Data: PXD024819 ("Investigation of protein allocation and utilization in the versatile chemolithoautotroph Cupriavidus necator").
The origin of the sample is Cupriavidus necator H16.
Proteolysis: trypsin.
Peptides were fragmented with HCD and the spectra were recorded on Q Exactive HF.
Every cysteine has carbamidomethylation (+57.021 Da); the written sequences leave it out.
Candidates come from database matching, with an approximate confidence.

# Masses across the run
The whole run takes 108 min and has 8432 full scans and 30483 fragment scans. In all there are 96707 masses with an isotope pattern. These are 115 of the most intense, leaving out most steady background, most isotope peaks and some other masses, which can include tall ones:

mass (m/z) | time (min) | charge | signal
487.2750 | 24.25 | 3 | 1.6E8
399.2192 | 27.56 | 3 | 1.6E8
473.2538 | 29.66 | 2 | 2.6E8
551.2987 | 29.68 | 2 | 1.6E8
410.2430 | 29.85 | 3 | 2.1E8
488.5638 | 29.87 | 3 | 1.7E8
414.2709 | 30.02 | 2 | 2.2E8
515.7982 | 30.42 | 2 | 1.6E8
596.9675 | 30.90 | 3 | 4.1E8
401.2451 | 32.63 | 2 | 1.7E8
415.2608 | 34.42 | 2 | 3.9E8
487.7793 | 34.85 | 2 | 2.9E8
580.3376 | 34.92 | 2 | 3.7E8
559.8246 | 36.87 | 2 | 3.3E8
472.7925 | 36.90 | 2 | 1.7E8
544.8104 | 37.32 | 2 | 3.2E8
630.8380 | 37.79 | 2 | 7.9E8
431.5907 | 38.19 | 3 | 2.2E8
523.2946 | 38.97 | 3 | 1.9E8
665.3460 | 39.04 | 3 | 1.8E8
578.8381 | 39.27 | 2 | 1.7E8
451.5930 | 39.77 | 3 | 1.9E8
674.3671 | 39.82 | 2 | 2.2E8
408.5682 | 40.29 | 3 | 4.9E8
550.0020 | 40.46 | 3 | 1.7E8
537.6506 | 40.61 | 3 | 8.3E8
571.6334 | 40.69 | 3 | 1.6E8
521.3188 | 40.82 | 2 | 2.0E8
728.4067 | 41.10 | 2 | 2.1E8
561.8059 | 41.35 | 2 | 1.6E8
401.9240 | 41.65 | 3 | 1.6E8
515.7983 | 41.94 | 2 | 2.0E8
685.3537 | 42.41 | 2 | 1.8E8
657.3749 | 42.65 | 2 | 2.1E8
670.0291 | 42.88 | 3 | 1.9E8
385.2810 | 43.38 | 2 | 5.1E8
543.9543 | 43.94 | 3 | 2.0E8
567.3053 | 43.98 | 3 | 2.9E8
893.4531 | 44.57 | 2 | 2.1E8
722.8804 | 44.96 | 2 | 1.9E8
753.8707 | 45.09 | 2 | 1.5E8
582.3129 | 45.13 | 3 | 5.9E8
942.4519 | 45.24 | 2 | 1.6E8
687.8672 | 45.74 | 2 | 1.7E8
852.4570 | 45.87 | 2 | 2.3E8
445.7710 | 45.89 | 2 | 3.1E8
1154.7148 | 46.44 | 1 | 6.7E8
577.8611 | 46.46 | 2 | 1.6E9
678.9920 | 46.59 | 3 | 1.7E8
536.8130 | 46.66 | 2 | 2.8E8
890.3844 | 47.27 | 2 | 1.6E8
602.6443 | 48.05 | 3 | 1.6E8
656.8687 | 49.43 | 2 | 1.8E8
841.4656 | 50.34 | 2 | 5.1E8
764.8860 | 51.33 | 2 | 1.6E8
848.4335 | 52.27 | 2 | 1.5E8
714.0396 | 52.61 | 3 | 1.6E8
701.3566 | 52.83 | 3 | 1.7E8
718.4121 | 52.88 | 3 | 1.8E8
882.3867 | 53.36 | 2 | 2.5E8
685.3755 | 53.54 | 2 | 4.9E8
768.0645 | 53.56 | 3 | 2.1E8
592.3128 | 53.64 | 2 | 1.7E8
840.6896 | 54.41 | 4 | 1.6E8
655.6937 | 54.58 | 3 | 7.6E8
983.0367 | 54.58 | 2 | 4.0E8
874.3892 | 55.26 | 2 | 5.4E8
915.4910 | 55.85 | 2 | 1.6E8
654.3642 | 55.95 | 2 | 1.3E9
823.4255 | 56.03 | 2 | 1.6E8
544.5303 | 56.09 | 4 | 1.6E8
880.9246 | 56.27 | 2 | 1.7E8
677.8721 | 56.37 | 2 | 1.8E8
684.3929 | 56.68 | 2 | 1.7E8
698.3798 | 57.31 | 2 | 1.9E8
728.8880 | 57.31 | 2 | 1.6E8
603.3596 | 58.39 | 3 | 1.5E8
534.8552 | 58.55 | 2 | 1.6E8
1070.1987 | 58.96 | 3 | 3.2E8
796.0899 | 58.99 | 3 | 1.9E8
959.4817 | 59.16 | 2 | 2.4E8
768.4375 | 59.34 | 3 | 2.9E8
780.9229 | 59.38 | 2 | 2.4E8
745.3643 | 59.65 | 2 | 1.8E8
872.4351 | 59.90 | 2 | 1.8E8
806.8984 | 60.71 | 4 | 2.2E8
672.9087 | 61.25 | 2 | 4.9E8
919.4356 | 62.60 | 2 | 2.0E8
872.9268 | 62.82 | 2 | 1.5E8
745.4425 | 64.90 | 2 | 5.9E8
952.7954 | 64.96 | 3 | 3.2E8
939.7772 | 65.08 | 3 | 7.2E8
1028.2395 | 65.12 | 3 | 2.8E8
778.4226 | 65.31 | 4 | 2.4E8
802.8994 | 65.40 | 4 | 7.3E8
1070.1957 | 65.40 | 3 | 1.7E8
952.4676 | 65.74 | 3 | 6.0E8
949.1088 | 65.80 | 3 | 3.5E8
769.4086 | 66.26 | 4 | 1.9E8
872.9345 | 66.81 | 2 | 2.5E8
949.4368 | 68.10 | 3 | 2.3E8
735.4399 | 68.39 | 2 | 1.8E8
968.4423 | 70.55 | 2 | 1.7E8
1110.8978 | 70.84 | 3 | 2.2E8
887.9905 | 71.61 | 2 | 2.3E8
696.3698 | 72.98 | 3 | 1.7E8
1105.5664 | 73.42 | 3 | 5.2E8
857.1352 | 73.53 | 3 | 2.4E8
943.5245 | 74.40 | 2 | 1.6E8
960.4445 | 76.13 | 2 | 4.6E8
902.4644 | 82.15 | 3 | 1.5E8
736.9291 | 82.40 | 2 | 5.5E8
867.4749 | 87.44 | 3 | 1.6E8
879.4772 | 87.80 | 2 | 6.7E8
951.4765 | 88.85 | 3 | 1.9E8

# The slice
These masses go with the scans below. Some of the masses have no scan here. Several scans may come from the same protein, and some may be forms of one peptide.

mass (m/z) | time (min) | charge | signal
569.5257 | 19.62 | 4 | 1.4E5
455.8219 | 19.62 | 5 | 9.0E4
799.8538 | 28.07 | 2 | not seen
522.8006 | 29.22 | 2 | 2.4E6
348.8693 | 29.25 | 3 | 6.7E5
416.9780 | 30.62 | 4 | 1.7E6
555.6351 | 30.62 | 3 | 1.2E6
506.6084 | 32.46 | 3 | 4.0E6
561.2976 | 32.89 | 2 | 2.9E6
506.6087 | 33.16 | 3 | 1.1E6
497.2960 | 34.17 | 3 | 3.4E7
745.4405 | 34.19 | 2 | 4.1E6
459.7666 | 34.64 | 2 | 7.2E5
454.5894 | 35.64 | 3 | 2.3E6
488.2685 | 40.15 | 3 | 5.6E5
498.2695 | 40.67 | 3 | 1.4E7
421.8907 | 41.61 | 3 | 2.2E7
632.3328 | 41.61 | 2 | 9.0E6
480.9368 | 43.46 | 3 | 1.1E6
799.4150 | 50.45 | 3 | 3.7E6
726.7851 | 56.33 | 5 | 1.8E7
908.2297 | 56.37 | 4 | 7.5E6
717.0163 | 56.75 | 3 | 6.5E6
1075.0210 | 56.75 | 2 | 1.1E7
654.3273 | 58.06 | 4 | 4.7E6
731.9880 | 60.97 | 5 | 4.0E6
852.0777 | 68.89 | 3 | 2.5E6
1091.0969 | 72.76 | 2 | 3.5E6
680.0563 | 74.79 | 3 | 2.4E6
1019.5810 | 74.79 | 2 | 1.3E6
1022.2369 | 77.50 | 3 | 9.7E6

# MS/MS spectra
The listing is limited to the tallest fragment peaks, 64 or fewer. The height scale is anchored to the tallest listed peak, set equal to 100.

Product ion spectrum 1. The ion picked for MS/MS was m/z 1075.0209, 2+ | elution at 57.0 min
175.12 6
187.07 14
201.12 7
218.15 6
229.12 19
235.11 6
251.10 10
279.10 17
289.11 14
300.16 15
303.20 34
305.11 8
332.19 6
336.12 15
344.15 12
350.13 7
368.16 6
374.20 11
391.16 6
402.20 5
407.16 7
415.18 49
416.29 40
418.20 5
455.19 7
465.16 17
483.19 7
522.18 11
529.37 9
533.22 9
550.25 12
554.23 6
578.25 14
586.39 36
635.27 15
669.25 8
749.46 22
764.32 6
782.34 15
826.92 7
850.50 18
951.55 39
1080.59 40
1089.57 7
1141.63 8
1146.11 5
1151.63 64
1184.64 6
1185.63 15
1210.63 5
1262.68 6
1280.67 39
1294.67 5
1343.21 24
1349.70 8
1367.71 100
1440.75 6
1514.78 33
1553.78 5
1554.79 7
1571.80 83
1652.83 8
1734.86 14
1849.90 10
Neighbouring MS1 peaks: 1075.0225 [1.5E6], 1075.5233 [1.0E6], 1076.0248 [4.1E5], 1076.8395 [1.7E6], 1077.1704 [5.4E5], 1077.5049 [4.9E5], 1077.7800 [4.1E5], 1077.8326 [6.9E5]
Matched peaks:
- y_3+, 303.20
- y_4+, 416.29
- y_5+, 529.37
- y_6+, 586.39
- y_7+, 749.46
- y_8+, 850.50
- y_9+, 951.55
- y_10+, 1080.59
- y_11+, 1151.63
- y_12+, 1280.67
- y_13+, 1367.71
- y_14+, 1514.78
- y_15+, 1571.80
- y_16+, 1734.86
- y_17+, 1849.90
- b_2+, 187.07
- b_3+, 300.16
- b_4+, 415.18
- b_5+, 578.25
- b_6+, 635.27
- b_7+, 782.34
- y_13-H2O+, 1349.70
- y_15-H2O+, 1553.78
- b_7-H2O+, 764.32
- a_5+, 550.25
- int(DI-CO), 201.12
- int(DI), 229.12
- int(FS), 235.11
- int(DY-CO), 251.10
- int(DY), 279.10
- int(DYG), 336.12
- int(DID), 344.15
- int(YGF), 368.16
- int(YGFS), 455.19
- int(DYGF), 483.19
- y_15-H2O+ iso1, 1554.79
ID: ADIDYGFSEAETTYGIIGVK
Assignment confidence: firm, 99%

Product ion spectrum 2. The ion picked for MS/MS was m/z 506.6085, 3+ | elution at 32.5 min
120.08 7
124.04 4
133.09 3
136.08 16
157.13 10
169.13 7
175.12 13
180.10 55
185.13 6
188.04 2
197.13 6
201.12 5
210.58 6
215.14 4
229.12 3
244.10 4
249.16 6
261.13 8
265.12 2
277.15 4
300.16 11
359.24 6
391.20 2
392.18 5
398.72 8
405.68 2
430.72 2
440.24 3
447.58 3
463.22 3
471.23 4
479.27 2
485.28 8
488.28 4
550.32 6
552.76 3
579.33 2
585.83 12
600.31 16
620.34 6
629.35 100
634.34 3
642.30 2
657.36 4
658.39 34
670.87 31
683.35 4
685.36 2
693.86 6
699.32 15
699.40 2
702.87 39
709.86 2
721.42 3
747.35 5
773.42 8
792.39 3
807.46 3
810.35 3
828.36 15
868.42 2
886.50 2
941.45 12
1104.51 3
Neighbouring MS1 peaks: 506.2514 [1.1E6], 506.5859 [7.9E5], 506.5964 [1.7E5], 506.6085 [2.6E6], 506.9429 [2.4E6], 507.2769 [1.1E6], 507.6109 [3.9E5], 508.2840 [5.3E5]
Matched peaks:
- y_1+, 175.12
- y_3+, 359.24
- y_4+, 488.28
- y_6+, 658.39
- y_7+, 773.42
- y_8+, 886.50
- y_10++, 550.32
- y_11++, 585.83
- y_12++, 629.35
- y_13++, 702.87
- b_2+, 261.13
- b_8++, 430.72
- y_12-H2O++, 620.34
- y_13-CH4SO++, 670.87
- y_13-H2O++, 693.86
- b_2-CH4SO+, 197.13
- p-CH4SO+++, 485.28
- int(IA-CO), 157.13
- int(IA), 185.13
- int(LN[+0.9840]-CO), 201.12
- int(LN[+0.9840]), 229.12
- int(GIE), 300.16
ID: IM[+15.9949]SAGRLN[+0.9840]GIEIAR
Assignment confidence: firm, 99%

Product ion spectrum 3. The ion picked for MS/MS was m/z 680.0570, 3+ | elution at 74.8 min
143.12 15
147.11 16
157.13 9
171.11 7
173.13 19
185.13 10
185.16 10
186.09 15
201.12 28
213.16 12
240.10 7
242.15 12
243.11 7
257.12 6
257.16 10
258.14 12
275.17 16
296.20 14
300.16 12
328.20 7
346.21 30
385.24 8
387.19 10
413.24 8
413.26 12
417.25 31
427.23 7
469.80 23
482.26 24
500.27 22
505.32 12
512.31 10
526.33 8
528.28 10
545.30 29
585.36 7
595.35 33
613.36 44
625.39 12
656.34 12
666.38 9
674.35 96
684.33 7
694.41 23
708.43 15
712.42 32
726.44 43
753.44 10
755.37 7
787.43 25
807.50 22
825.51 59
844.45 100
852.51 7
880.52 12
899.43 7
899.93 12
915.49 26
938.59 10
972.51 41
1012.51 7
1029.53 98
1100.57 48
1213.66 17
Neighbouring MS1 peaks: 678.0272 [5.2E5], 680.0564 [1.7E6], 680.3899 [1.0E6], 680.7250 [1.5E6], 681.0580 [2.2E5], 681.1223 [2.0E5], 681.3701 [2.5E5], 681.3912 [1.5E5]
Matched peaks:
- y_1+, 147.11
- y_2+, 275.17
- y_3+, 346.21
- y_4+, 417.25
- y_5+, 545.30
- y_6+, 674.35
- y_7+, 787.43
- y_8+, 844.45
- y_9+, 915.49
- y_10+, 972.51
- y_11+, 1029.53
- y_12+, 1100.57
- y_13+, 1213.66
- b_2+, 201.12
- b_4+, 385.24
- b_5+, 500.27
- b_6+, 613.36
- b_7+, 726.44
- b_8+, 825.51
- b_9+, 938.59
- y_2-H2O+, 257.16
- y_2-NH3+, 258.14
- y_3-H2O+, 328.20
- y_5-NH3+, 528.28
- y_6-H2O+, 656.34
- y_11-NH3+, 1012.51
- b_3-H2O+, 296.20
- b_5-H2O+, 482.26
- b_6-H2O+, 595.35
- b_7-H2O+, 708.43
- b_8-H2O+, 807.50
- a_2+, 173.13
- a_6+, 585.36
- int(GI-CO), 143.12
- int(LA-CO), 157.13
- int(GI), 171.11
- int(LA), 185.13
- int(IV-CO), 185.16
- int(AGG), 186.09
- int(IV), 213.16
- int(LAG), 242.15
- int(GGAG), 243.11
- int(AGGA), 257.12
- int(LAD), 300.16
- int(SLAD), 387.19
- int(LADL), 413.24
ID: ISLADLIVLAGGAGIEQAAQK
Assignment confidence: firm, 99%

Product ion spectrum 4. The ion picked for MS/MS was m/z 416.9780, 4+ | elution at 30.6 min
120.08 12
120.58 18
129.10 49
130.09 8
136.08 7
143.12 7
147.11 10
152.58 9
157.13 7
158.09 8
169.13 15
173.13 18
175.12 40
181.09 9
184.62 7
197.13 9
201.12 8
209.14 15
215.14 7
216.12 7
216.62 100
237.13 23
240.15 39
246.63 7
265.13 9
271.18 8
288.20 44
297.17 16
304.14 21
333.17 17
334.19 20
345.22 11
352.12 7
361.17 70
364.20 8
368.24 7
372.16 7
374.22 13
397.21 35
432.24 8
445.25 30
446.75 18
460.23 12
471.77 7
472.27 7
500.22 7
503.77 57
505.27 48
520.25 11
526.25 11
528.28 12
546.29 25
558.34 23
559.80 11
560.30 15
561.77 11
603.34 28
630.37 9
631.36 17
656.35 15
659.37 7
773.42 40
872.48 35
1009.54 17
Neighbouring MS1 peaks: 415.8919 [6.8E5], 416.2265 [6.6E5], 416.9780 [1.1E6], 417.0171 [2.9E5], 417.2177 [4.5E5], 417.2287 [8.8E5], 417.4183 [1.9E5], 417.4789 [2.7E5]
Matched peaks:
- y_1+, 175.12
- y_2+, 288.20
- y_4+, 546.29
- y_5+, 659.37
- y_6+, 773.42
- y_7+, 872.48
- y_8+, 1009.54
- y_8++, 505.27
- y_10++, 603.34
- b_2+, 304.14
- b_2++, 152.58
- b_3+, 361.17
- b_3++, 181.09
- b_4+, 460.23
- b_6+, 656.35
- b_7++, 397.21
- b_8++, 446.75
- b_9++, 503.77
- b_10++, 560.30
- y_1-NH3+, 158.09
- y_2-NH3+, 271.18
- y_4-H2O+, 528.28
- b_2-CH4SO+, 240.15
- b_3-CH4SO+, 297.17
- a_3+, 333.17
- a_4+, 432.24
- int(VP-CO), 169.13
- int(VP), 197.13
- int(VH-CO), 209.14
- int(VH), 237.13
- int(PVH), 334.19
ID: RM[+15.9949]GVPVHVNIEEIR
Assignment confidence: firm, 99%

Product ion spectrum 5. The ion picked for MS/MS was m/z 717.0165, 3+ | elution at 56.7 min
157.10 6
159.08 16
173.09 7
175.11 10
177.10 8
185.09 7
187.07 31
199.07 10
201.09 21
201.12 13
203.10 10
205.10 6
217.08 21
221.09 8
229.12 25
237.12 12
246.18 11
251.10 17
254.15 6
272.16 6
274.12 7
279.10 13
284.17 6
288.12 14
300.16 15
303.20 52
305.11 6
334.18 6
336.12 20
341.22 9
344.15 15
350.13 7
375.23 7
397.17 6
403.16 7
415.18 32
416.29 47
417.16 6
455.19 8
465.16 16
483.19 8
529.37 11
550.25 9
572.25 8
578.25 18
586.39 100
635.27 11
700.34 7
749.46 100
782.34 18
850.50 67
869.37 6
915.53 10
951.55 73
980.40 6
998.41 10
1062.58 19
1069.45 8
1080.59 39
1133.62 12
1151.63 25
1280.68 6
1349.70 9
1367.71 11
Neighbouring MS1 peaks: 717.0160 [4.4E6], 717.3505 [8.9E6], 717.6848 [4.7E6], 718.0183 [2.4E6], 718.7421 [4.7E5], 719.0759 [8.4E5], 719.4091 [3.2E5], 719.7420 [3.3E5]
Same neutral mass as scan 1, in a different charge state and at about the same time. The peaks in common include scan 1's y_6+, y_7+, y_8+, y_9+, y_10+, y_11+, y_12+ and y_13+.
Matched peaks:
- y_2+, 246.18
- y_3+, 303.20
- y_4+, 416.29
- y_5+, 529.37
- y_6+, 586.39
- y_7+, 749.46
- y_7++, 375.23
- y_8+, 850.50
- y_9+, 951.55
- y_10+, 1080.59
- y_11+, 1151.63
- y_12+, 1280.68
- y_13+, 1367.71
- b_2+, 187.07
- b_3+, 300.16
- b_4+, 415.18
- b_5+, 578.25
- b_6+, 635.27
- b_7+, 782.34
- b_8+, 869.37
- b_9+, 998.41
- b_10+, 1069.45
- y_10-H2O+, 1062.58
- y_11-H2O+, 1133.62
- y_13-H2O+, 1349.70
- b_4-H2O+, 397.17
- b_9-H2O+, 980.40
- a_2+, 159.08
- a_3+, 272.16
- a_5+, 550.25
- int(GV), 157.10
- int(EA-CO), 173.09
- int(TT-CO), 175.11
- int(GF-CO), 177.10
- int(TT-H2O), 185.09
- int(SE-H2O), 199.07
- int(EA), 201.09
- int(DI-CO), 201.12
- int(TT), 203.10
- int(GF), 205.10
- int(SE), 217.08
- int(YG), 221.09
- int(DI), 229.12
- int(DY-CO), 251.10
- int(DY), 279.10
- int(SEA), 288.12
- int(YGI), 334.18
- int(DYG), 336.12
- int(GIIG), 341.22
- int(DID), 344.15
- int(SEAE), 417.16
- int(YGFS), 455.19
- int(DYGF), 483.19
ID: ADIDYGFSEAETTYGIIGVK
Assignment confidence: firm, 99%

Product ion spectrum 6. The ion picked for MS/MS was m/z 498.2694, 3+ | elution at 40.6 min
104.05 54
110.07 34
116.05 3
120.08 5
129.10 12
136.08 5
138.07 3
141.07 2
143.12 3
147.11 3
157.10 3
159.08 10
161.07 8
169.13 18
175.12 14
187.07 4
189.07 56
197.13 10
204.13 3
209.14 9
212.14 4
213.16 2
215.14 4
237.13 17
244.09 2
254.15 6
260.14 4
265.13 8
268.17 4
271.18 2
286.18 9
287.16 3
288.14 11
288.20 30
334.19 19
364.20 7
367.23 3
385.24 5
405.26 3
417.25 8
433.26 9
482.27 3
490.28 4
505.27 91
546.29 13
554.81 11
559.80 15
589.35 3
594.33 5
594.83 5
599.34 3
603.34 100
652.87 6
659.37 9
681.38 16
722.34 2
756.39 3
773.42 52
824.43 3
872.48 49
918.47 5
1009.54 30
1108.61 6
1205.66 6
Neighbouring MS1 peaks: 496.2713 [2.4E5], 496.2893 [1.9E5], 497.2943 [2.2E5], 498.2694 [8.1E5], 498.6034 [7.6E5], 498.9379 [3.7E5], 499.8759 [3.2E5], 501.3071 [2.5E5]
Against scan 4, the neutral mass is about 172.10 Da lighter. The peaks in common include that scan's y_2+, y_4+, y_5+, y_6+, y_7+, y_8+, y_8++ and y_10++. Moved by the same mass: scan 4's b_3+ to 189.07 (b_2+ here), b_4+ to 288.14 (b_3+ here).
Matched peaks:
- y_1+, 175.12
- y_2+, 288.20
- y_3+, 417.25
- y_4+, 546.29
- y_5+, 659.37
- y_6+, 773.42
- y_7+, 872.48
- y_8+, 1009.54
- y_8++, 505.27
- y_9+, 1108.61
- y_9++, 554.81
- y_10+, 1205.66
- y_10++, 603.34
- y_11++, 652.87
- y_12++, 681.38
- b_2+, 189.07
- b_3+, 288.14
- y_2-NH3+, 271.18
- y_6-NH3+, 756.39
- y_10-H2O++, 594.33
- y_10-NH3++, 594.83
- a_2+, 161.07
- a_3+, 260.14
- int(GV-CO), 129.10
- int(GV), 157.10
- int(VP-CO), 169.13
- int(VP), 197.13
- int(VH-CO), 209.14
- int(VH), 237.13
- int(GVP), 254.15
- int(PVH), 334.19
- int(VPVH), 433.26
- immonium M, 104.05
- immonium H, 110.07
ID: MGVPVHVNIEEIR
Assignment confidence: firm, 99%

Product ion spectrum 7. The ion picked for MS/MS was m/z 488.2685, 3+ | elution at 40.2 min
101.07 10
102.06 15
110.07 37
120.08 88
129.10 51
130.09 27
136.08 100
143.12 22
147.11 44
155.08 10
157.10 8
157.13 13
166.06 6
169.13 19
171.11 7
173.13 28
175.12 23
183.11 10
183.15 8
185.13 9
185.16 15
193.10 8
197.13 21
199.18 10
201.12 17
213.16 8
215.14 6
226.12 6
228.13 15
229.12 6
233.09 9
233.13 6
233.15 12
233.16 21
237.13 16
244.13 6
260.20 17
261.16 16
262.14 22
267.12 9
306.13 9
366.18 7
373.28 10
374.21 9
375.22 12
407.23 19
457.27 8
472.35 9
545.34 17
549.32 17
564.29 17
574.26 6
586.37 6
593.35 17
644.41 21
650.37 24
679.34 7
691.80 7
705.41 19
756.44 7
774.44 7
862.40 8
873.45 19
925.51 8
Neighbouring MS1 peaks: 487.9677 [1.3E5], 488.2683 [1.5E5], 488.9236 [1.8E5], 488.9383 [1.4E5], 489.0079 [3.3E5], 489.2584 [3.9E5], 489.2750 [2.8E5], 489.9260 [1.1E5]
Matched peaks:
- y_1+, 147.11
- y_2+, 262.14
- y_3+, 375.22
- y_10++, 593.35
- y_11++, 650.37
- b_7+, 862.40
- y_1-H2O+, 129.10
- y_1-NH3+, 130.09
- y_2-H2O+, 244.13
- immonium E, 102.06
- immonium Y, 136.08
ID: YNIRAEDLLIDK
Assignment confidence: firm, 99%

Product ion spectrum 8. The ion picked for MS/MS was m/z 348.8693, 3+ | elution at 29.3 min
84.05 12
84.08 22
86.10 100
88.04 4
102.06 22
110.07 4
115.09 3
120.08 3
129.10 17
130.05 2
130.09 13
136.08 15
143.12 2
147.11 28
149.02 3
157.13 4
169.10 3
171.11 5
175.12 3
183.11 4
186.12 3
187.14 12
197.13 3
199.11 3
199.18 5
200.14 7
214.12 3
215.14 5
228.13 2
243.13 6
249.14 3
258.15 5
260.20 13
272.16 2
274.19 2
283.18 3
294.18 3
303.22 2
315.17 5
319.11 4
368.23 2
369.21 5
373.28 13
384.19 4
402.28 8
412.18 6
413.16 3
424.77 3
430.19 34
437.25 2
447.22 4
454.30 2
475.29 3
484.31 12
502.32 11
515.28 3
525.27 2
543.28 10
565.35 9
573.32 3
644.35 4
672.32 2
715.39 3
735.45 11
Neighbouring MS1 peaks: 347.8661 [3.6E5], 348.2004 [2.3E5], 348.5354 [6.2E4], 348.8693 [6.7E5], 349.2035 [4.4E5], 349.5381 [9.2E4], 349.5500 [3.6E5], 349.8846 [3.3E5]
Matched peaks:
- y_1+, 147.11
- y_2+, 260.20
- y_3+, 373.28
- y_3++, 187.14
- y_4+, 502.32
- b_2+, 186.12
- b_3+, 315.17
- b_4+, 430.19
- b_5+, 543.28
- b_6+, 672.32
- y_1-H2O+, 129.10
- y_1-NH3+, 130.09
- y_4-H2O+, 484.31
- b_2-NH3+, 169.10
- b_4-H2O+, 412.18
- b_4-NH3+, 413.16
- b_5-H2O+, 525.27
- a_5+, 515.28
- int(IE-CO), 215.14
- int(IE), 243.13
- immonium E-H2O, 84.05
- immonium K-NH3, 84.08
- immonium L/I, 86.10
- immonium D, 88.04
- immonium E, 102.06
ID: KGEDIELLK
Assignment confidence: firm, 99%

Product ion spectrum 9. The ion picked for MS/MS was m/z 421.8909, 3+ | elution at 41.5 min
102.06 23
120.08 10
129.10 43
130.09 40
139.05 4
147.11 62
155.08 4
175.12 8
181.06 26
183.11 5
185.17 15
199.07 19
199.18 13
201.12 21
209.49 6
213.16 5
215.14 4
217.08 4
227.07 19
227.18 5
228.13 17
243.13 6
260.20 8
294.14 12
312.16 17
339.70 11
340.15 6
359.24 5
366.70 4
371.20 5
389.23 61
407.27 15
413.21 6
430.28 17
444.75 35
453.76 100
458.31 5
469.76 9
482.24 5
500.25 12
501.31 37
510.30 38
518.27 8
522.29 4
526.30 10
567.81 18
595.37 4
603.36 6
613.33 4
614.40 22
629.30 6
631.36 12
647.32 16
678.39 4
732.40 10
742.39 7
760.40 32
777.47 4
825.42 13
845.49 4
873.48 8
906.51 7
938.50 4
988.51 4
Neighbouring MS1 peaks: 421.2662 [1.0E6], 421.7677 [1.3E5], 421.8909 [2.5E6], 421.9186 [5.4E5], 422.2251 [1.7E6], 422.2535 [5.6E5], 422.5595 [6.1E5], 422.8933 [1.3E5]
Matched peaks:
- y_1+, 147.11
- y_2+, 260.20
- y_3+, 407.27
- y_4+, 522.29
- y_5+, 678.39
- y_5++, 339.70
- y_6+, 777.47
- y_6++, 389.23
- y_7+, 906.51
- y_7++, 453.76
- y_8++, 510.30
- y_9++, 567.81
- y_1-H2O+, 129.10
- y_1-NH3+, 130.09
- y_7-H2O++, 444.75
- b_2-H2O+, 227.07
- b_3-H2O+, 340.15
- a_1+, 102.06
- a_2+, 217.08
- int(IE-CO), 215.14
- int(IE), 243.13
- int(VRD), 371.20
- int(EVRD), 500.25
- int(VRDF), 518.27
- immonium F, 120.08
ID: EDIEVRDFLK
Assignment confidence: firm, 99%

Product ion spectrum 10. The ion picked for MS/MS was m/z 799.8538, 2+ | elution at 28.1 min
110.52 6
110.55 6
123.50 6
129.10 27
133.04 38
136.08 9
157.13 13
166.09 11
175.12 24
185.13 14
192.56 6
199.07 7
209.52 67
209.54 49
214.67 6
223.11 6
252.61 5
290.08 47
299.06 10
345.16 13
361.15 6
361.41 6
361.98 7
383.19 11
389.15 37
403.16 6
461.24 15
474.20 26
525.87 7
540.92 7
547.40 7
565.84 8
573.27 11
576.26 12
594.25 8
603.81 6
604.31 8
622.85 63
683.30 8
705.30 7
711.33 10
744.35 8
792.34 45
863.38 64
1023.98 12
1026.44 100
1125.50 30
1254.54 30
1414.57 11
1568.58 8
Matched peaks:
- y_4+, 461.24
- y_5+, 576.26
- y_6+, 705.30
- y_7+, 792.34
- y_8+, 863.38
- y_9+, 1026.44
- y_10+, 1125.50
- y_11+, 1254.54
- y_12+, 1414.57
- b_2+, 185.13
- b_3+, 345.16
- b_4+, 474.20
- b_5+, 573.27
- y_1-H2O+, 129.10
- a_2+, 157.13
- int(CE), 290.08
- int(CEV), 389.15
- int(LCE), 403.16
- immonium C(cam), 133.04
- immonium Y, 136.08
ID: ALCEVYASEDGQEK
Assignment confidence: firm, 99%

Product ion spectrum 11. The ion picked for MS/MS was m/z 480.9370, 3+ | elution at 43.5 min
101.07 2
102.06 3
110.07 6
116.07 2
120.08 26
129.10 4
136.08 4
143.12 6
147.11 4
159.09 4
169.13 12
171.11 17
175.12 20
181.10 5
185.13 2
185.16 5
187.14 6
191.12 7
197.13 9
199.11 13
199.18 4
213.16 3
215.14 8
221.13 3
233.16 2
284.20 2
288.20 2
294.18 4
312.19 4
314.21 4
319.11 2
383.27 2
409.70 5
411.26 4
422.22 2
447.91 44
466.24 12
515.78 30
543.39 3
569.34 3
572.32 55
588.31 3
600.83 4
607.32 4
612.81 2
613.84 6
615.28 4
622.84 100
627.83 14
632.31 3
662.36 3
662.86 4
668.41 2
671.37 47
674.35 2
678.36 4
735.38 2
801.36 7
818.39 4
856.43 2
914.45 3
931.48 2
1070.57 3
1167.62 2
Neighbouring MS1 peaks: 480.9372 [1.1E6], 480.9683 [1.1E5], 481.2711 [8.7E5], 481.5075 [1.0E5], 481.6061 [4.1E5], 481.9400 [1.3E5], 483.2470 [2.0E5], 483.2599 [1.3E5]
Matched peaks:
- y_1+, 175.12
- y_5+, 632.31
- y_6+, 818.39
- y_6++, 409.70
- y_7+, 931.48
- y_7++, 466.24
- y_8++, 515.78
- y_9++, 572.32
- y_10++, 622.84
- y_11++, 671.37
- y_11+++, 447.91
- b_2+, 197.13
- b_4+, 411.26
- y_5-NH3+, 615.28
- y_6-NH3+, 801.36
- y_7-NH3+, 914.45
- y_10-H2O++, 613.84
- y_11-H2O++, 662.36
- y_11-NH3++, 662.86
- a_2+, 169.13
- a_4+, 383.27
- int(PT-CO), 171.11
- int(PT-H2O), 181.10
- int(LV-CO), 185.16
- int(TL-CO), 187.14
- int(PT), 199.11
- int(LV), 213.16
- int(TL), 215.14
- int(PTL-H2O), 294.18
- int(PTL), 312.19
- int(TLV), 314.21
- immonium E, 102.06
- immonium W, 159.09
ID: VPTLVIWGERDR
Assignment confidence: firm, 99%

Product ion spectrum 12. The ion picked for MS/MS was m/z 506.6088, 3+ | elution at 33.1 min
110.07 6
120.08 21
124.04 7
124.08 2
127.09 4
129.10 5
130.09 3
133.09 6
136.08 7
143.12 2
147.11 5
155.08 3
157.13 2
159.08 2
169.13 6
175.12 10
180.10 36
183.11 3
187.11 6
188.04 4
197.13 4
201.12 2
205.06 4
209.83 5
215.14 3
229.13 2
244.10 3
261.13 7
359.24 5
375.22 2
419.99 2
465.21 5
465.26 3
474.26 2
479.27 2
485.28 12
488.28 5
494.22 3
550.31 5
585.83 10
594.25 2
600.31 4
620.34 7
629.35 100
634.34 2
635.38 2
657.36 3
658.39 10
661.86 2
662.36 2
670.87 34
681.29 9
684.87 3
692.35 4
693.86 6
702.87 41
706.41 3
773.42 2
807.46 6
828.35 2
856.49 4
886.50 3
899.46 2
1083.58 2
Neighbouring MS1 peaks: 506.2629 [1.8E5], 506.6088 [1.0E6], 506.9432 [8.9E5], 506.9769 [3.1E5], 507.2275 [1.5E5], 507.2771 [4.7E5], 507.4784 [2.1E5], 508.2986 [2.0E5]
Same precursor as scan 2. Shared peaks include scan 2's y_4+, y_6+, y_7+, y_8+, y_10++, y_11++, y_12++ and y_13++.
Matched peaks:
- y_1+, 175.12
- y_3+, 359.24
- y_4+, 488.28
- y_6+, 658.39
- y_7+, 773.42
- y_8+, 886.50
- y_10++, 550.31
- y_11++, 585.83
- y_12++, 629.35
- y_13++, 702.87
- b_2+, 261.13
- y_2-NH3+, 229.13
- y_12-H2O++, 620.34
- y_13-CH4SO++, 670.87
- y_13-H2O++, 693.86
- b_2-CH4SO+, 197.13
- p-CH4SO+++, 485.28
- int(SA), 159.08
ID: IM[+15.9949]SAGRLN[+0.9840]GIEIAR
Assignment confidence: firm, 99%

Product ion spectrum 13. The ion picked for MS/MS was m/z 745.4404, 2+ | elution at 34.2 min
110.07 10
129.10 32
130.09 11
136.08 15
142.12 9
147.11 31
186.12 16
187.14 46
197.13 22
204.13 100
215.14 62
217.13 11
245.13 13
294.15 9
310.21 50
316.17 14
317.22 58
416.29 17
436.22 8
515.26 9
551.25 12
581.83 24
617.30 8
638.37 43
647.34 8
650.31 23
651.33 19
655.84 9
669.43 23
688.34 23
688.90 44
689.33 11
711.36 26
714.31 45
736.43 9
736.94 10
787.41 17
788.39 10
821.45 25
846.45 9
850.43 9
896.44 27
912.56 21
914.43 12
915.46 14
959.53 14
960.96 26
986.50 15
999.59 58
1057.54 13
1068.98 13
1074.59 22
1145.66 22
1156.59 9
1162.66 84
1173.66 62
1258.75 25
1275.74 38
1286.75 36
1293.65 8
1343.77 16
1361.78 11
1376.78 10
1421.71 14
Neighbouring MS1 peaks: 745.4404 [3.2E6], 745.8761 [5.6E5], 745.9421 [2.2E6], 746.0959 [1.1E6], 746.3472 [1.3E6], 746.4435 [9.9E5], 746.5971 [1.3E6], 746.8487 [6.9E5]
Matched peaks:
- y_1+, 147.11
- y_2+, 204.13
- y_3+, 317.22
- y_4+, 416.29
- y_7+, 669.43
- y_9+, 912.56
- y_10+, 999.59
- y_11+, 1162.66
- y_11++, 581.83
- y_12+, 1275.74
- y_12++, 638.37
- y_13+, 1376.78
- y_13++, 688.90
- b_2+, 215.14
- b_7+, 821.45
- b_10+, 1074.59
- b_11+, 1173.66
- b_12+, 1286.75
- b_13+, 1343.77
- y_1-H2O+, 129.10
- y_1-NH3+, 130.09
- y_2-H2O+, 186.12
- b_2-H2O+, 197.13
- b_3-H2O+, 310.21
- b_6-H2O+, 647.34
- a_2+, 187.14
- a_11+, 1145.66
- a_12+, 1258.75
- p-H2O++, 736.43
- immonium Y, 136.08
- p-H2O++ iso1, 736.94
ID: ITIYSSRPGVVIGK
Assignment confidence: firm, 99%
Probable second peptide in the scan: STPFAAQVAAENAGR (2+), giving y_6+ 617.30, y_7+ 688.34, y_8+ 787.41, y_9+ 915.46, y_10+ 986.50, y_11+ 1057.54

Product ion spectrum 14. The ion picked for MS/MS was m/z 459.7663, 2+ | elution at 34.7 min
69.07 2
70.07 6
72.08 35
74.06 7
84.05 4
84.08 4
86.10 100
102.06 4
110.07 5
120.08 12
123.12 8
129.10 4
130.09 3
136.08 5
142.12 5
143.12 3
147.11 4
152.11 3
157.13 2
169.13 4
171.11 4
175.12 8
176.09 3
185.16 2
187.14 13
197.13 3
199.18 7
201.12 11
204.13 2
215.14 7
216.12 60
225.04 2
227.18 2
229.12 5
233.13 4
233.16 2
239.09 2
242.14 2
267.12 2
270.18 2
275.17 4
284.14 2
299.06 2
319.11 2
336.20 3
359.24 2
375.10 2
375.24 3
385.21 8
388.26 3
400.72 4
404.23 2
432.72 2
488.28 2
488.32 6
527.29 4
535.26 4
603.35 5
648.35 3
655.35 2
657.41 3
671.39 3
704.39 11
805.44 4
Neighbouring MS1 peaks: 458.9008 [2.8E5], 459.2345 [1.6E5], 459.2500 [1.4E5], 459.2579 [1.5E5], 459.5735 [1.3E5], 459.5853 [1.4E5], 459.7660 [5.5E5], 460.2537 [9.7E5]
Matched peaks:
- y_1+, 175.12
- y_3+, 375.24
- y_4+, 488.32
- y_5+, 603.35
- y_6+, 704.39
- y_7+, 805.44
- b_2+, 215.14
- b_2-H2O+, 197.13
- a_2+, 187.14
- immonium T, 74.06
- immonium L/I, 86.10
ID: LTTDLSLR
Assignment confidence: good, 90%

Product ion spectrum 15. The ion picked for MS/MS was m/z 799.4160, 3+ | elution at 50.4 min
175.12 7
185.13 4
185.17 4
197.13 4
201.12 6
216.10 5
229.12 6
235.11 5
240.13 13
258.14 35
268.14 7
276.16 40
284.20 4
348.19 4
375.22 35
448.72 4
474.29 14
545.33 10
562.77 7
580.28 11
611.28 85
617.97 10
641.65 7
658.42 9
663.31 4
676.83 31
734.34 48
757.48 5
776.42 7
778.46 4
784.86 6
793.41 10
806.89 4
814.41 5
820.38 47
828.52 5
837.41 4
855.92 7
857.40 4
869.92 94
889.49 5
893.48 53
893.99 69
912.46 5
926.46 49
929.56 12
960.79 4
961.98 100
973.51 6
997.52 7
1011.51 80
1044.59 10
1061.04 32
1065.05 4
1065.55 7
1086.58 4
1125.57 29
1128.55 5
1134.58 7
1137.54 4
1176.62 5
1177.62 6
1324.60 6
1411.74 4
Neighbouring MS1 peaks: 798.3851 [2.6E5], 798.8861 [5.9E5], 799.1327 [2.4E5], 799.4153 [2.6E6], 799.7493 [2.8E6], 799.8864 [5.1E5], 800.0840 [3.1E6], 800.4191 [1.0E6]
Matched peaks:
- y_2+, 276.16
- y_3+, 375.22
- y_4+, 474.29
- y_5+, 545.33
- y_6+, 658.42
- y_7+, 757.48
- y_8+, 828.52
- y_9+, 929.56
- y_10+, 1044.59
- y_16++, 893.48
- y_19++, 1065.05
- b_2+, 268.14
- b_5+, 611.28
- b_7++, 448.72
- b_9++, 562.77
- b_11++, 676.83
- b_12++, 734.34
- b_13++, 784.86
- b_14++, 820.38
- b_15++, 869.92
- b_16++, 926.46
- b_17++, 961.98
- b_18++, 1011.51
- b_19++, 1061.04
- b_20++, 1125.57
- y_2-H2O+, 258.14
- p-H2O+++, 793.41
- int(LA), 185.13
- int(EV-CO), 201.12
- int(EV), 229.12
- int(AVL), 284.20
- y_16++ iso1, 893.99
- y_19++ iso1, 1065.55
ID: [-17.0265]-QREVDERVELDDTAVLAVVEK
Assignment confidence: firm, 99%

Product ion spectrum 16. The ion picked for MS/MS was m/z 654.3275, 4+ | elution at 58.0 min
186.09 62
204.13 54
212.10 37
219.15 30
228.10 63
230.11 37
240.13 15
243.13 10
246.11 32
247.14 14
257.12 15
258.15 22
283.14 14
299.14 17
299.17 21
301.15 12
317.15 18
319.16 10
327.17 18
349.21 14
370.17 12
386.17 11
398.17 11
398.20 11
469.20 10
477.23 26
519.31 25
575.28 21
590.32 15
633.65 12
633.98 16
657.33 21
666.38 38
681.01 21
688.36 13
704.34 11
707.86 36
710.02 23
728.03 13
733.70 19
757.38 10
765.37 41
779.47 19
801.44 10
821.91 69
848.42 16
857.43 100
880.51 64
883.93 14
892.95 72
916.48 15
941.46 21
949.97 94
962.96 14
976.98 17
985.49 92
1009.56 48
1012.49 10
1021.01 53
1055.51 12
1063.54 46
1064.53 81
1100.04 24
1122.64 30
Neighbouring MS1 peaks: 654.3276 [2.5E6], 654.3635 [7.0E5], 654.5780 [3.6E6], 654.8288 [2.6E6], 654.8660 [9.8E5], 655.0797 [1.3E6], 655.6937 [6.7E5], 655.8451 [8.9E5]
Matched peaks: none
ID: no peptide assigned

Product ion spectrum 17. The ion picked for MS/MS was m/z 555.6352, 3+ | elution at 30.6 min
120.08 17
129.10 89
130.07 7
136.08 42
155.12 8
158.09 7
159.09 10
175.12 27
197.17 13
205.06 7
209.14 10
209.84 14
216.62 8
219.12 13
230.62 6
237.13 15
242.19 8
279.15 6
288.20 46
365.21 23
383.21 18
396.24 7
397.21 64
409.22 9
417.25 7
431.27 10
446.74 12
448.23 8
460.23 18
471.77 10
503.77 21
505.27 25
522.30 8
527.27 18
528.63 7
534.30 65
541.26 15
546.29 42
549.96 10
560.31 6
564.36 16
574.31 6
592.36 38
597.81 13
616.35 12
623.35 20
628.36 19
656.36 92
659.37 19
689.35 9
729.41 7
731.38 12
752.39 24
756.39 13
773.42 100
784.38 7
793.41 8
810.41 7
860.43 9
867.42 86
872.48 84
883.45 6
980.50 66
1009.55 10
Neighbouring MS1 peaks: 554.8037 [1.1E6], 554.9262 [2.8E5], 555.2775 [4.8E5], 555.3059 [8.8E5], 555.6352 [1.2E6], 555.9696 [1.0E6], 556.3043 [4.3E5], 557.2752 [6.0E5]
The same neutral mass as scan 4, at another charge and at about the same time. The peaks in common include scan 4's y_1+, y_2+, y_4+, y_5+, y_6+, y_7+, y_8+ and y_8++.
Matched peaks:
- y_1+, 175.12
- y_2+, 288.20
- y_3+, 417.25
- y_4+, 546.29
- y_5+, 659.37
- y_6+, 773.42
- y_7+, 872.48
- y_8+, 1009.55
- y_8++, 505.27
- b_4+, 460.23
- b_4++, 230.62
- b_5++, 279.15
- b_6+, 656.36
- b_7+, 793.41
- b_7++, 397.21
- b_8++, 446.74
- b_9++, 503.77
- b_10++, 560.31
- b_12++, 689.35
- y_1-NH3+, 158.09
- y_6-NH3+, 756.39
- b_4-CH4SO+, 396.24
- b_6-CH4SO+, 592.36
- b_7-CH4SO+, 729.41
- a_6+, 628.36
- p-CH4SO+++, 534.30
- p-NH3+++, 549.96
- int(M[+15.9949]G), 205.06
- int(VH-CO), 209.14
- int(VH), 237.13
ID: RM[+15.9949]GVPVHVNIEEIR
Assignment confidence: firm, 99%
Probable second peptide in the scan: KLDETISFR (2+), giving b_2+ 242.19, y_3+ 409.22, y_4+ 522.30, y_5+ 623.35, y_6+ 752.39, y_7+ 867.42, y_8+ 980.50

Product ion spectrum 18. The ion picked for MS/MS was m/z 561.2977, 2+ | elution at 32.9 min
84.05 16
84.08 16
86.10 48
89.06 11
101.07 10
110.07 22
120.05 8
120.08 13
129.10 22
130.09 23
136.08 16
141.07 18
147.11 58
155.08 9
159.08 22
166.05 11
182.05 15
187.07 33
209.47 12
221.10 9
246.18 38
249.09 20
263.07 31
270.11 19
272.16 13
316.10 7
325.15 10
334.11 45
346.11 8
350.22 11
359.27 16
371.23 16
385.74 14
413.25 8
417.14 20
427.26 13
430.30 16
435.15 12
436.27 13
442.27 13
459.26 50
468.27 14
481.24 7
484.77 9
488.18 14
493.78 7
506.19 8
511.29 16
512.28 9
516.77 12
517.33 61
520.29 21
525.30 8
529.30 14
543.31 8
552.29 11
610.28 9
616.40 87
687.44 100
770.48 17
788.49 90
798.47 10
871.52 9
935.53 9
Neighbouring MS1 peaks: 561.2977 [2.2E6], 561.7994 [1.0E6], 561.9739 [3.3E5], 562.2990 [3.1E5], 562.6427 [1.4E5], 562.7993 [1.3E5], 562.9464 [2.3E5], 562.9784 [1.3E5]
Matched peaks:
- y_1+, 147.11
- y_2+, 246.18
- y_3+, 359.27
- y_4+, 430.30
- y_5+, 517.33
- y_6+, 616.40
- y_7+, 687.44
- y_8+, 788.49
- y_9+, 935.53
- y_9++, 468.27
- b_2+, 187.07
- b_3+, 334.11
- b_4+, 435.15
- b_5+, 506.19
- y_1-H2O+, 129.10
- y_1-NH3+, 130.09
- y_8-H2O+, 770.48
- y_8-H2O++, 385.74
- y_9-CH4SO+, 871.52
- y_9-CH4SO++, 436.27
- y_9-H2O++, 459.26
- y_10-H2O++, 516.77
- b_3-CH4SO+, 270.11
- b_3-H2O+, 316.10
- b_4-H2O+, 417.14
- b_5-H2O+, 488.18
- a_2+, 159.08
- p-CH4SO++, 529.30
- p-H2O++, 552.29
- int(M[+15.9949]T-CO), 221.10
- int(M[+15.9949]T), 249.09
- int(DM[+15.9949]), 263.07
- int(TAV), 272.16
- int(VSAL), 371.23
- immonium K-NH3, 84.08
- immonium L/I, 86.10
ID: ADM[+15.9949]TAVSALVK
Assignment confidence: firm, 99%

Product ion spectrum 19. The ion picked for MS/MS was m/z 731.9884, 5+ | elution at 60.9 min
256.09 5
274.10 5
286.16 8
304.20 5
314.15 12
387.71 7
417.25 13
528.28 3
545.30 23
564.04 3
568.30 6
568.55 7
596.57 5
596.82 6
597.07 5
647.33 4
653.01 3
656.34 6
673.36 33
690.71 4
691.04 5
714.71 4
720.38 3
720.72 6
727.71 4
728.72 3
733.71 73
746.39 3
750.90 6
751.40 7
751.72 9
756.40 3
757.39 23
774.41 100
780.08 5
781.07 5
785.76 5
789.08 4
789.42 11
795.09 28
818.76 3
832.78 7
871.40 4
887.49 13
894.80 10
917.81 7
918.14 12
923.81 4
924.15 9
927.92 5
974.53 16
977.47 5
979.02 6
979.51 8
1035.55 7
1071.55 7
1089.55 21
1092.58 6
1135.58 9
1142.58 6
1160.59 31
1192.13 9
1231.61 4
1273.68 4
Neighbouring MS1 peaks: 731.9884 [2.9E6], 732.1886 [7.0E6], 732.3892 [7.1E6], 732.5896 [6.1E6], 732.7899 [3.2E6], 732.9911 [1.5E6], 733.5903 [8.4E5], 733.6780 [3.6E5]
Matched peaks:
- y_3+, 417.25
- y_4+, 545.30
- y_5+, 673.36
- y_6+, 774.41
- y_6++, 387.71
- y_7+, 887.49
- y_8+, 974.53
- y_9+, 1089.55
- y_10+, 1160.59
- y_11+, 1273.68
- b_3+, 314.15
- b_6+, 647.33
- b_11+, 1231.61
- b_13++, 750.90
- b_19++, 1071.55
- b_19+++, 714.71
- b_20++, 1135.58
- b_20+++, 757.39
- b_21++, 1192.13
- b_21+++, 795.09
- b_22+++, 832.78
- b_24+++, 894.80
- b_25+++, 923.81
- y_4-NH3+, 528.28
- y_5-NH3+, 656.34
- y_6-H2O+, 756.40
- y_10-H2O+, 1142.58
- a_3+, 286.16
- int(ADS-H2O), 256.09
- int(ADS), 274.10
- b_25+++ iso1, 924.15
ID: [+26.0157]-MGVPVHVNIEEIRKPETDAQLIADSITQQLER
Assignment confidence: good, 85%

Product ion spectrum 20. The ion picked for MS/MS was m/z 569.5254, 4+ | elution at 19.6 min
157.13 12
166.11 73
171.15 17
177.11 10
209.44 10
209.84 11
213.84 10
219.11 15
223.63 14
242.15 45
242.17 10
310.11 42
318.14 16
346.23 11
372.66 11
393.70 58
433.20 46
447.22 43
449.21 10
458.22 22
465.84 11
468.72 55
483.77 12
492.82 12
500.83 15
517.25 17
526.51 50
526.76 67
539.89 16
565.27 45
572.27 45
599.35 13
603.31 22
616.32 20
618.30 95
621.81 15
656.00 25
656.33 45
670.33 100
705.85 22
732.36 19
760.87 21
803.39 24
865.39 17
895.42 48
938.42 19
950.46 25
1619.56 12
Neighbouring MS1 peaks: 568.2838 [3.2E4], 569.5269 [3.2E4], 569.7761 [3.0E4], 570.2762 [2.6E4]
Matched peaks:
- y_2++, 166.11
- y_3++, 223.63
- y_6++, 393.70
- y_7++, 458.22
- y_9++, 572.27
- y_10++, 621.81
- y_11++, 670.33
- y_11+++, 447.22
- y_12++, 705.85
- y_16+++, 618.30
- y_17+++, 656.00
- y_18++++, 526.51
- b_3+, 310.11
- b_8+, 865.39
- b_8++, 433.20
- b_9++, 468.72
- b_10++, 517.25
- b_12++, 616.32
- y_7-H2O++, 449.21
- b_7-H2O+, 732.36
- p-NH3++++, 565.27
- y_18++++ iso1, 526.76
- y_17+++ iso1, 656.33
ID: GDHLGRNDAPVVEEPQDDRR
Assignment confidence: firm, 99%

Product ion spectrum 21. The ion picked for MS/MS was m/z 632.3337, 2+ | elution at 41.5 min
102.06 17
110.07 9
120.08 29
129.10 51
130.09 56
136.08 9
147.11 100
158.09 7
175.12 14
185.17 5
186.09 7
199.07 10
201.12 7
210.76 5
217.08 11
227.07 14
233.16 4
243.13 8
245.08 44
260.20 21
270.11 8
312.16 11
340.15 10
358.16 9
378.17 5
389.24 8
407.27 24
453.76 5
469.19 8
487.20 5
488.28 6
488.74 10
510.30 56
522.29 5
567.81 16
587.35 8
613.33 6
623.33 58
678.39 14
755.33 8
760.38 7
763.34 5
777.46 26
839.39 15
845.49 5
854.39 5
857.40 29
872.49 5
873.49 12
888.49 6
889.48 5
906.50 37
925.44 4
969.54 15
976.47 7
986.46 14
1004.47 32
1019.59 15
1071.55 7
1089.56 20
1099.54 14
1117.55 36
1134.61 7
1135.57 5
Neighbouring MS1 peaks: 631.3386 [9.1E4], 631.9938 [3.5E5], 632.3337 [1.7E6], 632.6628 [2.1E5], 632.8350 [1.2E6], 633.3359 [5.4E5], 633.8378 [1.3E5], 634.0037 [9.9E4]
The same neutral mass as scan 9, at another charge and at about the same time. Shared peaks include scan 9's y_4+, y_5+, y_6+, y_6++, y_7+, y_7++, y_8++ and y_9++.
Matched peaks:
- y_1+, 147.11
- y_2+, 260.20
- y_3+, 407.27
- y_4+, 522.29
- y_5+, 678.39
- y_6+, 777.46
- y_6++, 389.24
- y_7+, 906.50
- y_7++, 453.76
- y_8+, 1019.59
- y_8++, 510.30
- y_9+, 1134.61
- y_9++, 567.81
- b_2+, 245.08
- b_3+, 358.16
- b_4+, 487.20
- b_7+, 857.40
- b_8+, 1004.47
- b_9+, 1117.55
- y_1-H2O+, 129.10
- y_1-NH3+, 130.09
- y_7-H2O+, 888.49
- y_7-NH3+, 889.48
- b_2-H2O+, 227.07
- b_3-H2O+, 340.15
- b_4-H2O+, 469.19
- b_7-H2O+, 839.39
- b_8-H2O+, 986.46
- b_9-H2O+, 1099.54
- a_1+, 102.06
- a_2+, 217.08
- a_8+, 976.47
- a_9+, 1089.56
- p-H2O++, 623.33
- int(IE), 243.13
- immonium F, 120.08
ID: EDIEVRDFLK
Assignment confidence: firm, 99%

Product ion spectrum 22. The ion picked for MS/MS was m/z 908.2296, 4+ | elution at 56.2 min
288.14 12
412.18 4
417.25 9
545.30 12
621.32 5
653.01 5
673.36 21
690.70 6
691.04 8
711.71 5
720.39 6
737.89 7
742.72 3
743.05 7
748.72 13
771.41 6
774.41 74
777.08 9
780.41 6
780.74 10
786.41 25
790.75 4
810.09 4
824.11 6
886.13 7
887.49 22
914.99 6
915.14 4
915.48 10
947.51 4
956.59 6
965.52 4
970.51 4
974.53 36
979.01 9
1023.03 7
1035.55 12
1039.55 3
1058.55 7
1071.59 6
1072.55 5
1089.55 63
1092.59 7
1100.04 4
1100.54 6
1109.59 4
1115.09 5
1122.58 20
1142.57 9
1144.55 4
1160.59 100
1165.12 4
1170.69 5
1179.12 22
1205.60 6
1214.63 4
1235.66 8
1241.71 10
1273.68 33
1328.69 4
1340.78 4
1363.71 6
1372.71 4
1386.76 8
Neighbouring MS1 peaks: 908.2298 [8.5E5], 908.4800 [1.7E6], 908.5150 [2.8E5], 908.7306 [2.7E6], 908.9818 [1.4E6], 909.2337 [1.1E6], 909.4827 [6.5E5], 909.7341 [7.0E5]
Against scan 19, the neutral mass is about 26.02 Da lighter. Recurring here: scan 19's y_4+, y_5+, y_6+, y_7+, y_8+, y_9+, y_10+ and y_11+. Shifted by that mass, divided by the ion's charge: that scan's b_3+ to 288.14, b_6+ to 621.32, b_11+ to 1205.60, b_13++ to 737.89, b_19++ to 1058.55.
Matched peaks:
- y_3+, 417.25
- y_4+, 545.30
- y_5+, 673.36
- y_6+, 774.41
- y_7+, 887.49
- y_8+, 974.53
- y_9+, 1089.55
- y_10+, 1160.59
- y_11+, 1273.68
- y_12+, 1386.76
- y_20+++, 771.41
- b_3+, 288.14
- b_6+, 621.32
- b_7+, 720.39
- b_9+, 947.51
- b_11+, 1205.60
- b_13++, 737.89
- b_16++, 914.99
- b_17++, 965.52
- b_18++, 1023.03
- b_19++, 1058.55
- b_20++, 1122.58
- b_20+++, 748.72
- b_21++, 1179.12
- b_21+++, 786.41
- b_22++, 1235.66
- b_22+++, 824.11
- b_24++, 1328.69
- b_24+++, 886.13
- b_25+++, 915.14
- b_30+++, 1109.59
- y_10-H2O+, 1142.57
- b_25-NH3++, 1363.71
- b_16++ iso1, 915.48
ID: MGVPVHVNIEEIRKPETDAQLIADSITQQLER
Assignment confidence: firm, 99%

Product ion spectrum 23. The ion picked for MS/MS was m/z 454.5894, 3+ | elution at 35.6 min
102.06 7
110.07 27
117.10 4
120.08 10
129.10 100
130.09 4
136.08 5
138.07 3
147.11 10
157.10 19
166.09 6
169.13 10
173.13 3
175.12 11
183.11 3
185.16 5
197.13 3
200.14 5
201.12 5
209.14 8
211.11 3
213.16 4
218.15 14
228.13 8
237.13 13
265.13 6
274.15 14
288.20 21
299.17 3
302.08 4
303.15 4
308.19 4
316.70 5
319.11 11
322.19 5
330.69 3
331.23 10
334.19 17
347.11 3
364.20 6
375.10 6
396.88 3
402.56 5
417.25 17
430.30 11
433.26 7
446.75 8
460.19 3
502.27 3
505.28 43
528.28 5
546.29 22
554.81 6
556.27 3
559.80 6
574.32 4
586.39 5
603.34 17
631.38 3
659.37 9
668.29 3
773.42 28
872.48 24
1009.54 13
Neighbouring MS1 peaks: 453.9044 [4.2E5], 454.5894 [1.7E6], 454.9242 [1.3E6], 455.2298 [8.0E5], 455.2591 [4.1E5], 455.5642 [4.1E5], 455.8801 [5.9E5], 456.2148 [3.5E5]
Compared with scan 6, the neutral mass is about 131.04 Da lighter. The peaks in common include that scan's y_4+, y_5+, y_6+, y_7+, y_8+, y_8++, y_9++ and y_10++. Shifted by that mass: that scan's b_3+ to 157.10 (b_2+ here).
Matched peaks:
- y_1+, 175.12
- y_2+, 288.20
- y_3+, 417.25
- y_4+, 546.29
- y_5+, 659.37
- y_6+, 773.42
- y_7+, 872.48
- y_8+, 1009.54
- y_8++, 505.28
- y_9++, 554.81
- y_10++, 603.34
- y_10+++, 402.56
- b_2+, 157.10
- y_4-H2O+, 528.28
- a_2+, 129.10
- int(VP-CO), 169.13
- int(VP), 197.13
- int(NI-CO), 200.14
- int(VH-CO), 209.14
- int(NI), 228.13
- int(VH), 237.13
- int(PVH), 334.19
- int(VPVH), 433.26
- immonium E, 102.06
- immonium H, 110.07
ID: GVPVHVNIEEIR
Assignment confidence: firm, 99%

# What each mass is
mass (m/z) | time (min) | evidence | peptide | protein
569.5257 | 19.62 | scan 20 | GDHLGRNDAPVVEEPQDDRR | rpsC
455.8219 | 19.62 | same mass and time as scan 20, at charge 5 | GDHLGRNDAPVVEEPQDDRR | rpsC
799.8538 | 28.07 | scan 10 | ALCEVYASEDGQEK | katG
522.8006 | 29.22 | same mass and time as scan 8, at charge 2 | KGEDIELLK | rpsC
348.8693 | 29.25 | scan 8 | KGEDIELLK | rpsC
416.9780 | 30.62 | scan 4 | RM[+15.9949]GVPVHVNIEEIR | rpsC
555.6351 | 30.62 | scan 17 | RM[+15.9949]GVPVHVNIEEIR | rpsC
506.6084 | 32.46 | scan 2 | IM[+15.9949]SAGRLN[+0.9840]GIEIAR | rpsC
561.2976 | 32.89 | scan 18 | ADM[+15.9949]TAVSALVK | GatB/YqeY domain-containing protein (Q0K865)
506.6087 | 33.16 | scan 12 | IM[+15.9949]SAGRLN[+0.9840]GIEIAR | rpsC
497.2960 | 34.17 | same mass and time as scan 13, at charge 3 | ITIYSSRPGVVIGK | rpsC
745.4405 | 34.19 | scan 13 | ITIYSSRPGVVIGK | rpsC
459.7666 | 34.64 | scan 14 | LTTDLSLR | katG
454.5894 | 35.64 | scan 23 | GVPVHVNIEEIR | rpsC
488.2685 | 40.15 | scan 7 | YNIRAEDLLIDK | katG
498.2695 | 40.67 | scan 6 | MGVPVHVNIEEIR | rpsC
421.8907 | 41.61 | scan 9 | EDIEVRDFLK | rpsC
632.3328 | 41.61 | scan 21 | EDIEVRDFLK | rpsC
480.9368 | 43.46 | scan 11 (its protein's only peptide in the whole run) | VPTLVIWGERDR | Alpha/beta hydrolase (Q0KBF2) (rests on one peptide)
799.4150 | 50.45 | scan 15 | [-17.0265]-QREVDERVELDDTAVLAVVEK | GatB/YqeY domain-containing protein (Q0K865)
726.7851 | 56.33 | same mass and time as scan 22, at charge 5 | MGVPVHVNIEEIRKPETDAQLIADSITQQLER | rpsC
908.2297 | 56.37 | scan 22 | MGVPVHVNIEEIRKPETDAQLIADSITQQLER | rpsC
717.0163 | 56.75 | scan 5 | ADIDYGFSEAETTYGIIGVK | rpsC
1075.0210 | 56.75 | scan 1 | ADIDYGFSEAETTYGIIGVK | rpsC
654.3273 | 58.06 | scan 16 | unknown | -
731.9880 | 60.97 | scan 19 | [+26.0157]-MGVPVHVNIEEIRKPETDAQLIADSITQQLER | rpsC
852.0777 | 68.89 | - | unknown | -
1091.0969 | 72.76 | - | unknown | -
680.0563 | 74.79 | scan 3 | ISLADLIVLAGGAGIEQAAQK | katG
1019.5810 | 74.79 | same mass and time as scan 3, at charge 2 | ISLADLIVLAGGAGIEQAAQK | katG
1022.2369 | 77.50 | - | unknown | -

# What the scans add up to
- Scans 1, 2, 4, 5, 6, 8, 9, 12, 13, 17, 19, 20, 21, 22 and 23: 10 peptides of Small ribosomal subunit protein uS3 (rpsC, Q0K625). These scans cover residues 35-44, 66-88, 94-126, 151-164, 180-199 and 205-224 of its 265 residues.
- Scans 3, 7, 10 and 14: 4 peptides of Catalase-peroxidase (katG, Q0K815). These scans cover residues 389-396, 548-568, 612-623 and 717-730 of its 751 residues.
- Scans 15 and 18: 2 peptides of GatB/YqeY domain-containing protein (H16_A2727, Q0K865). These scans cover residues 35-55 and 133-143 of its 149 residues.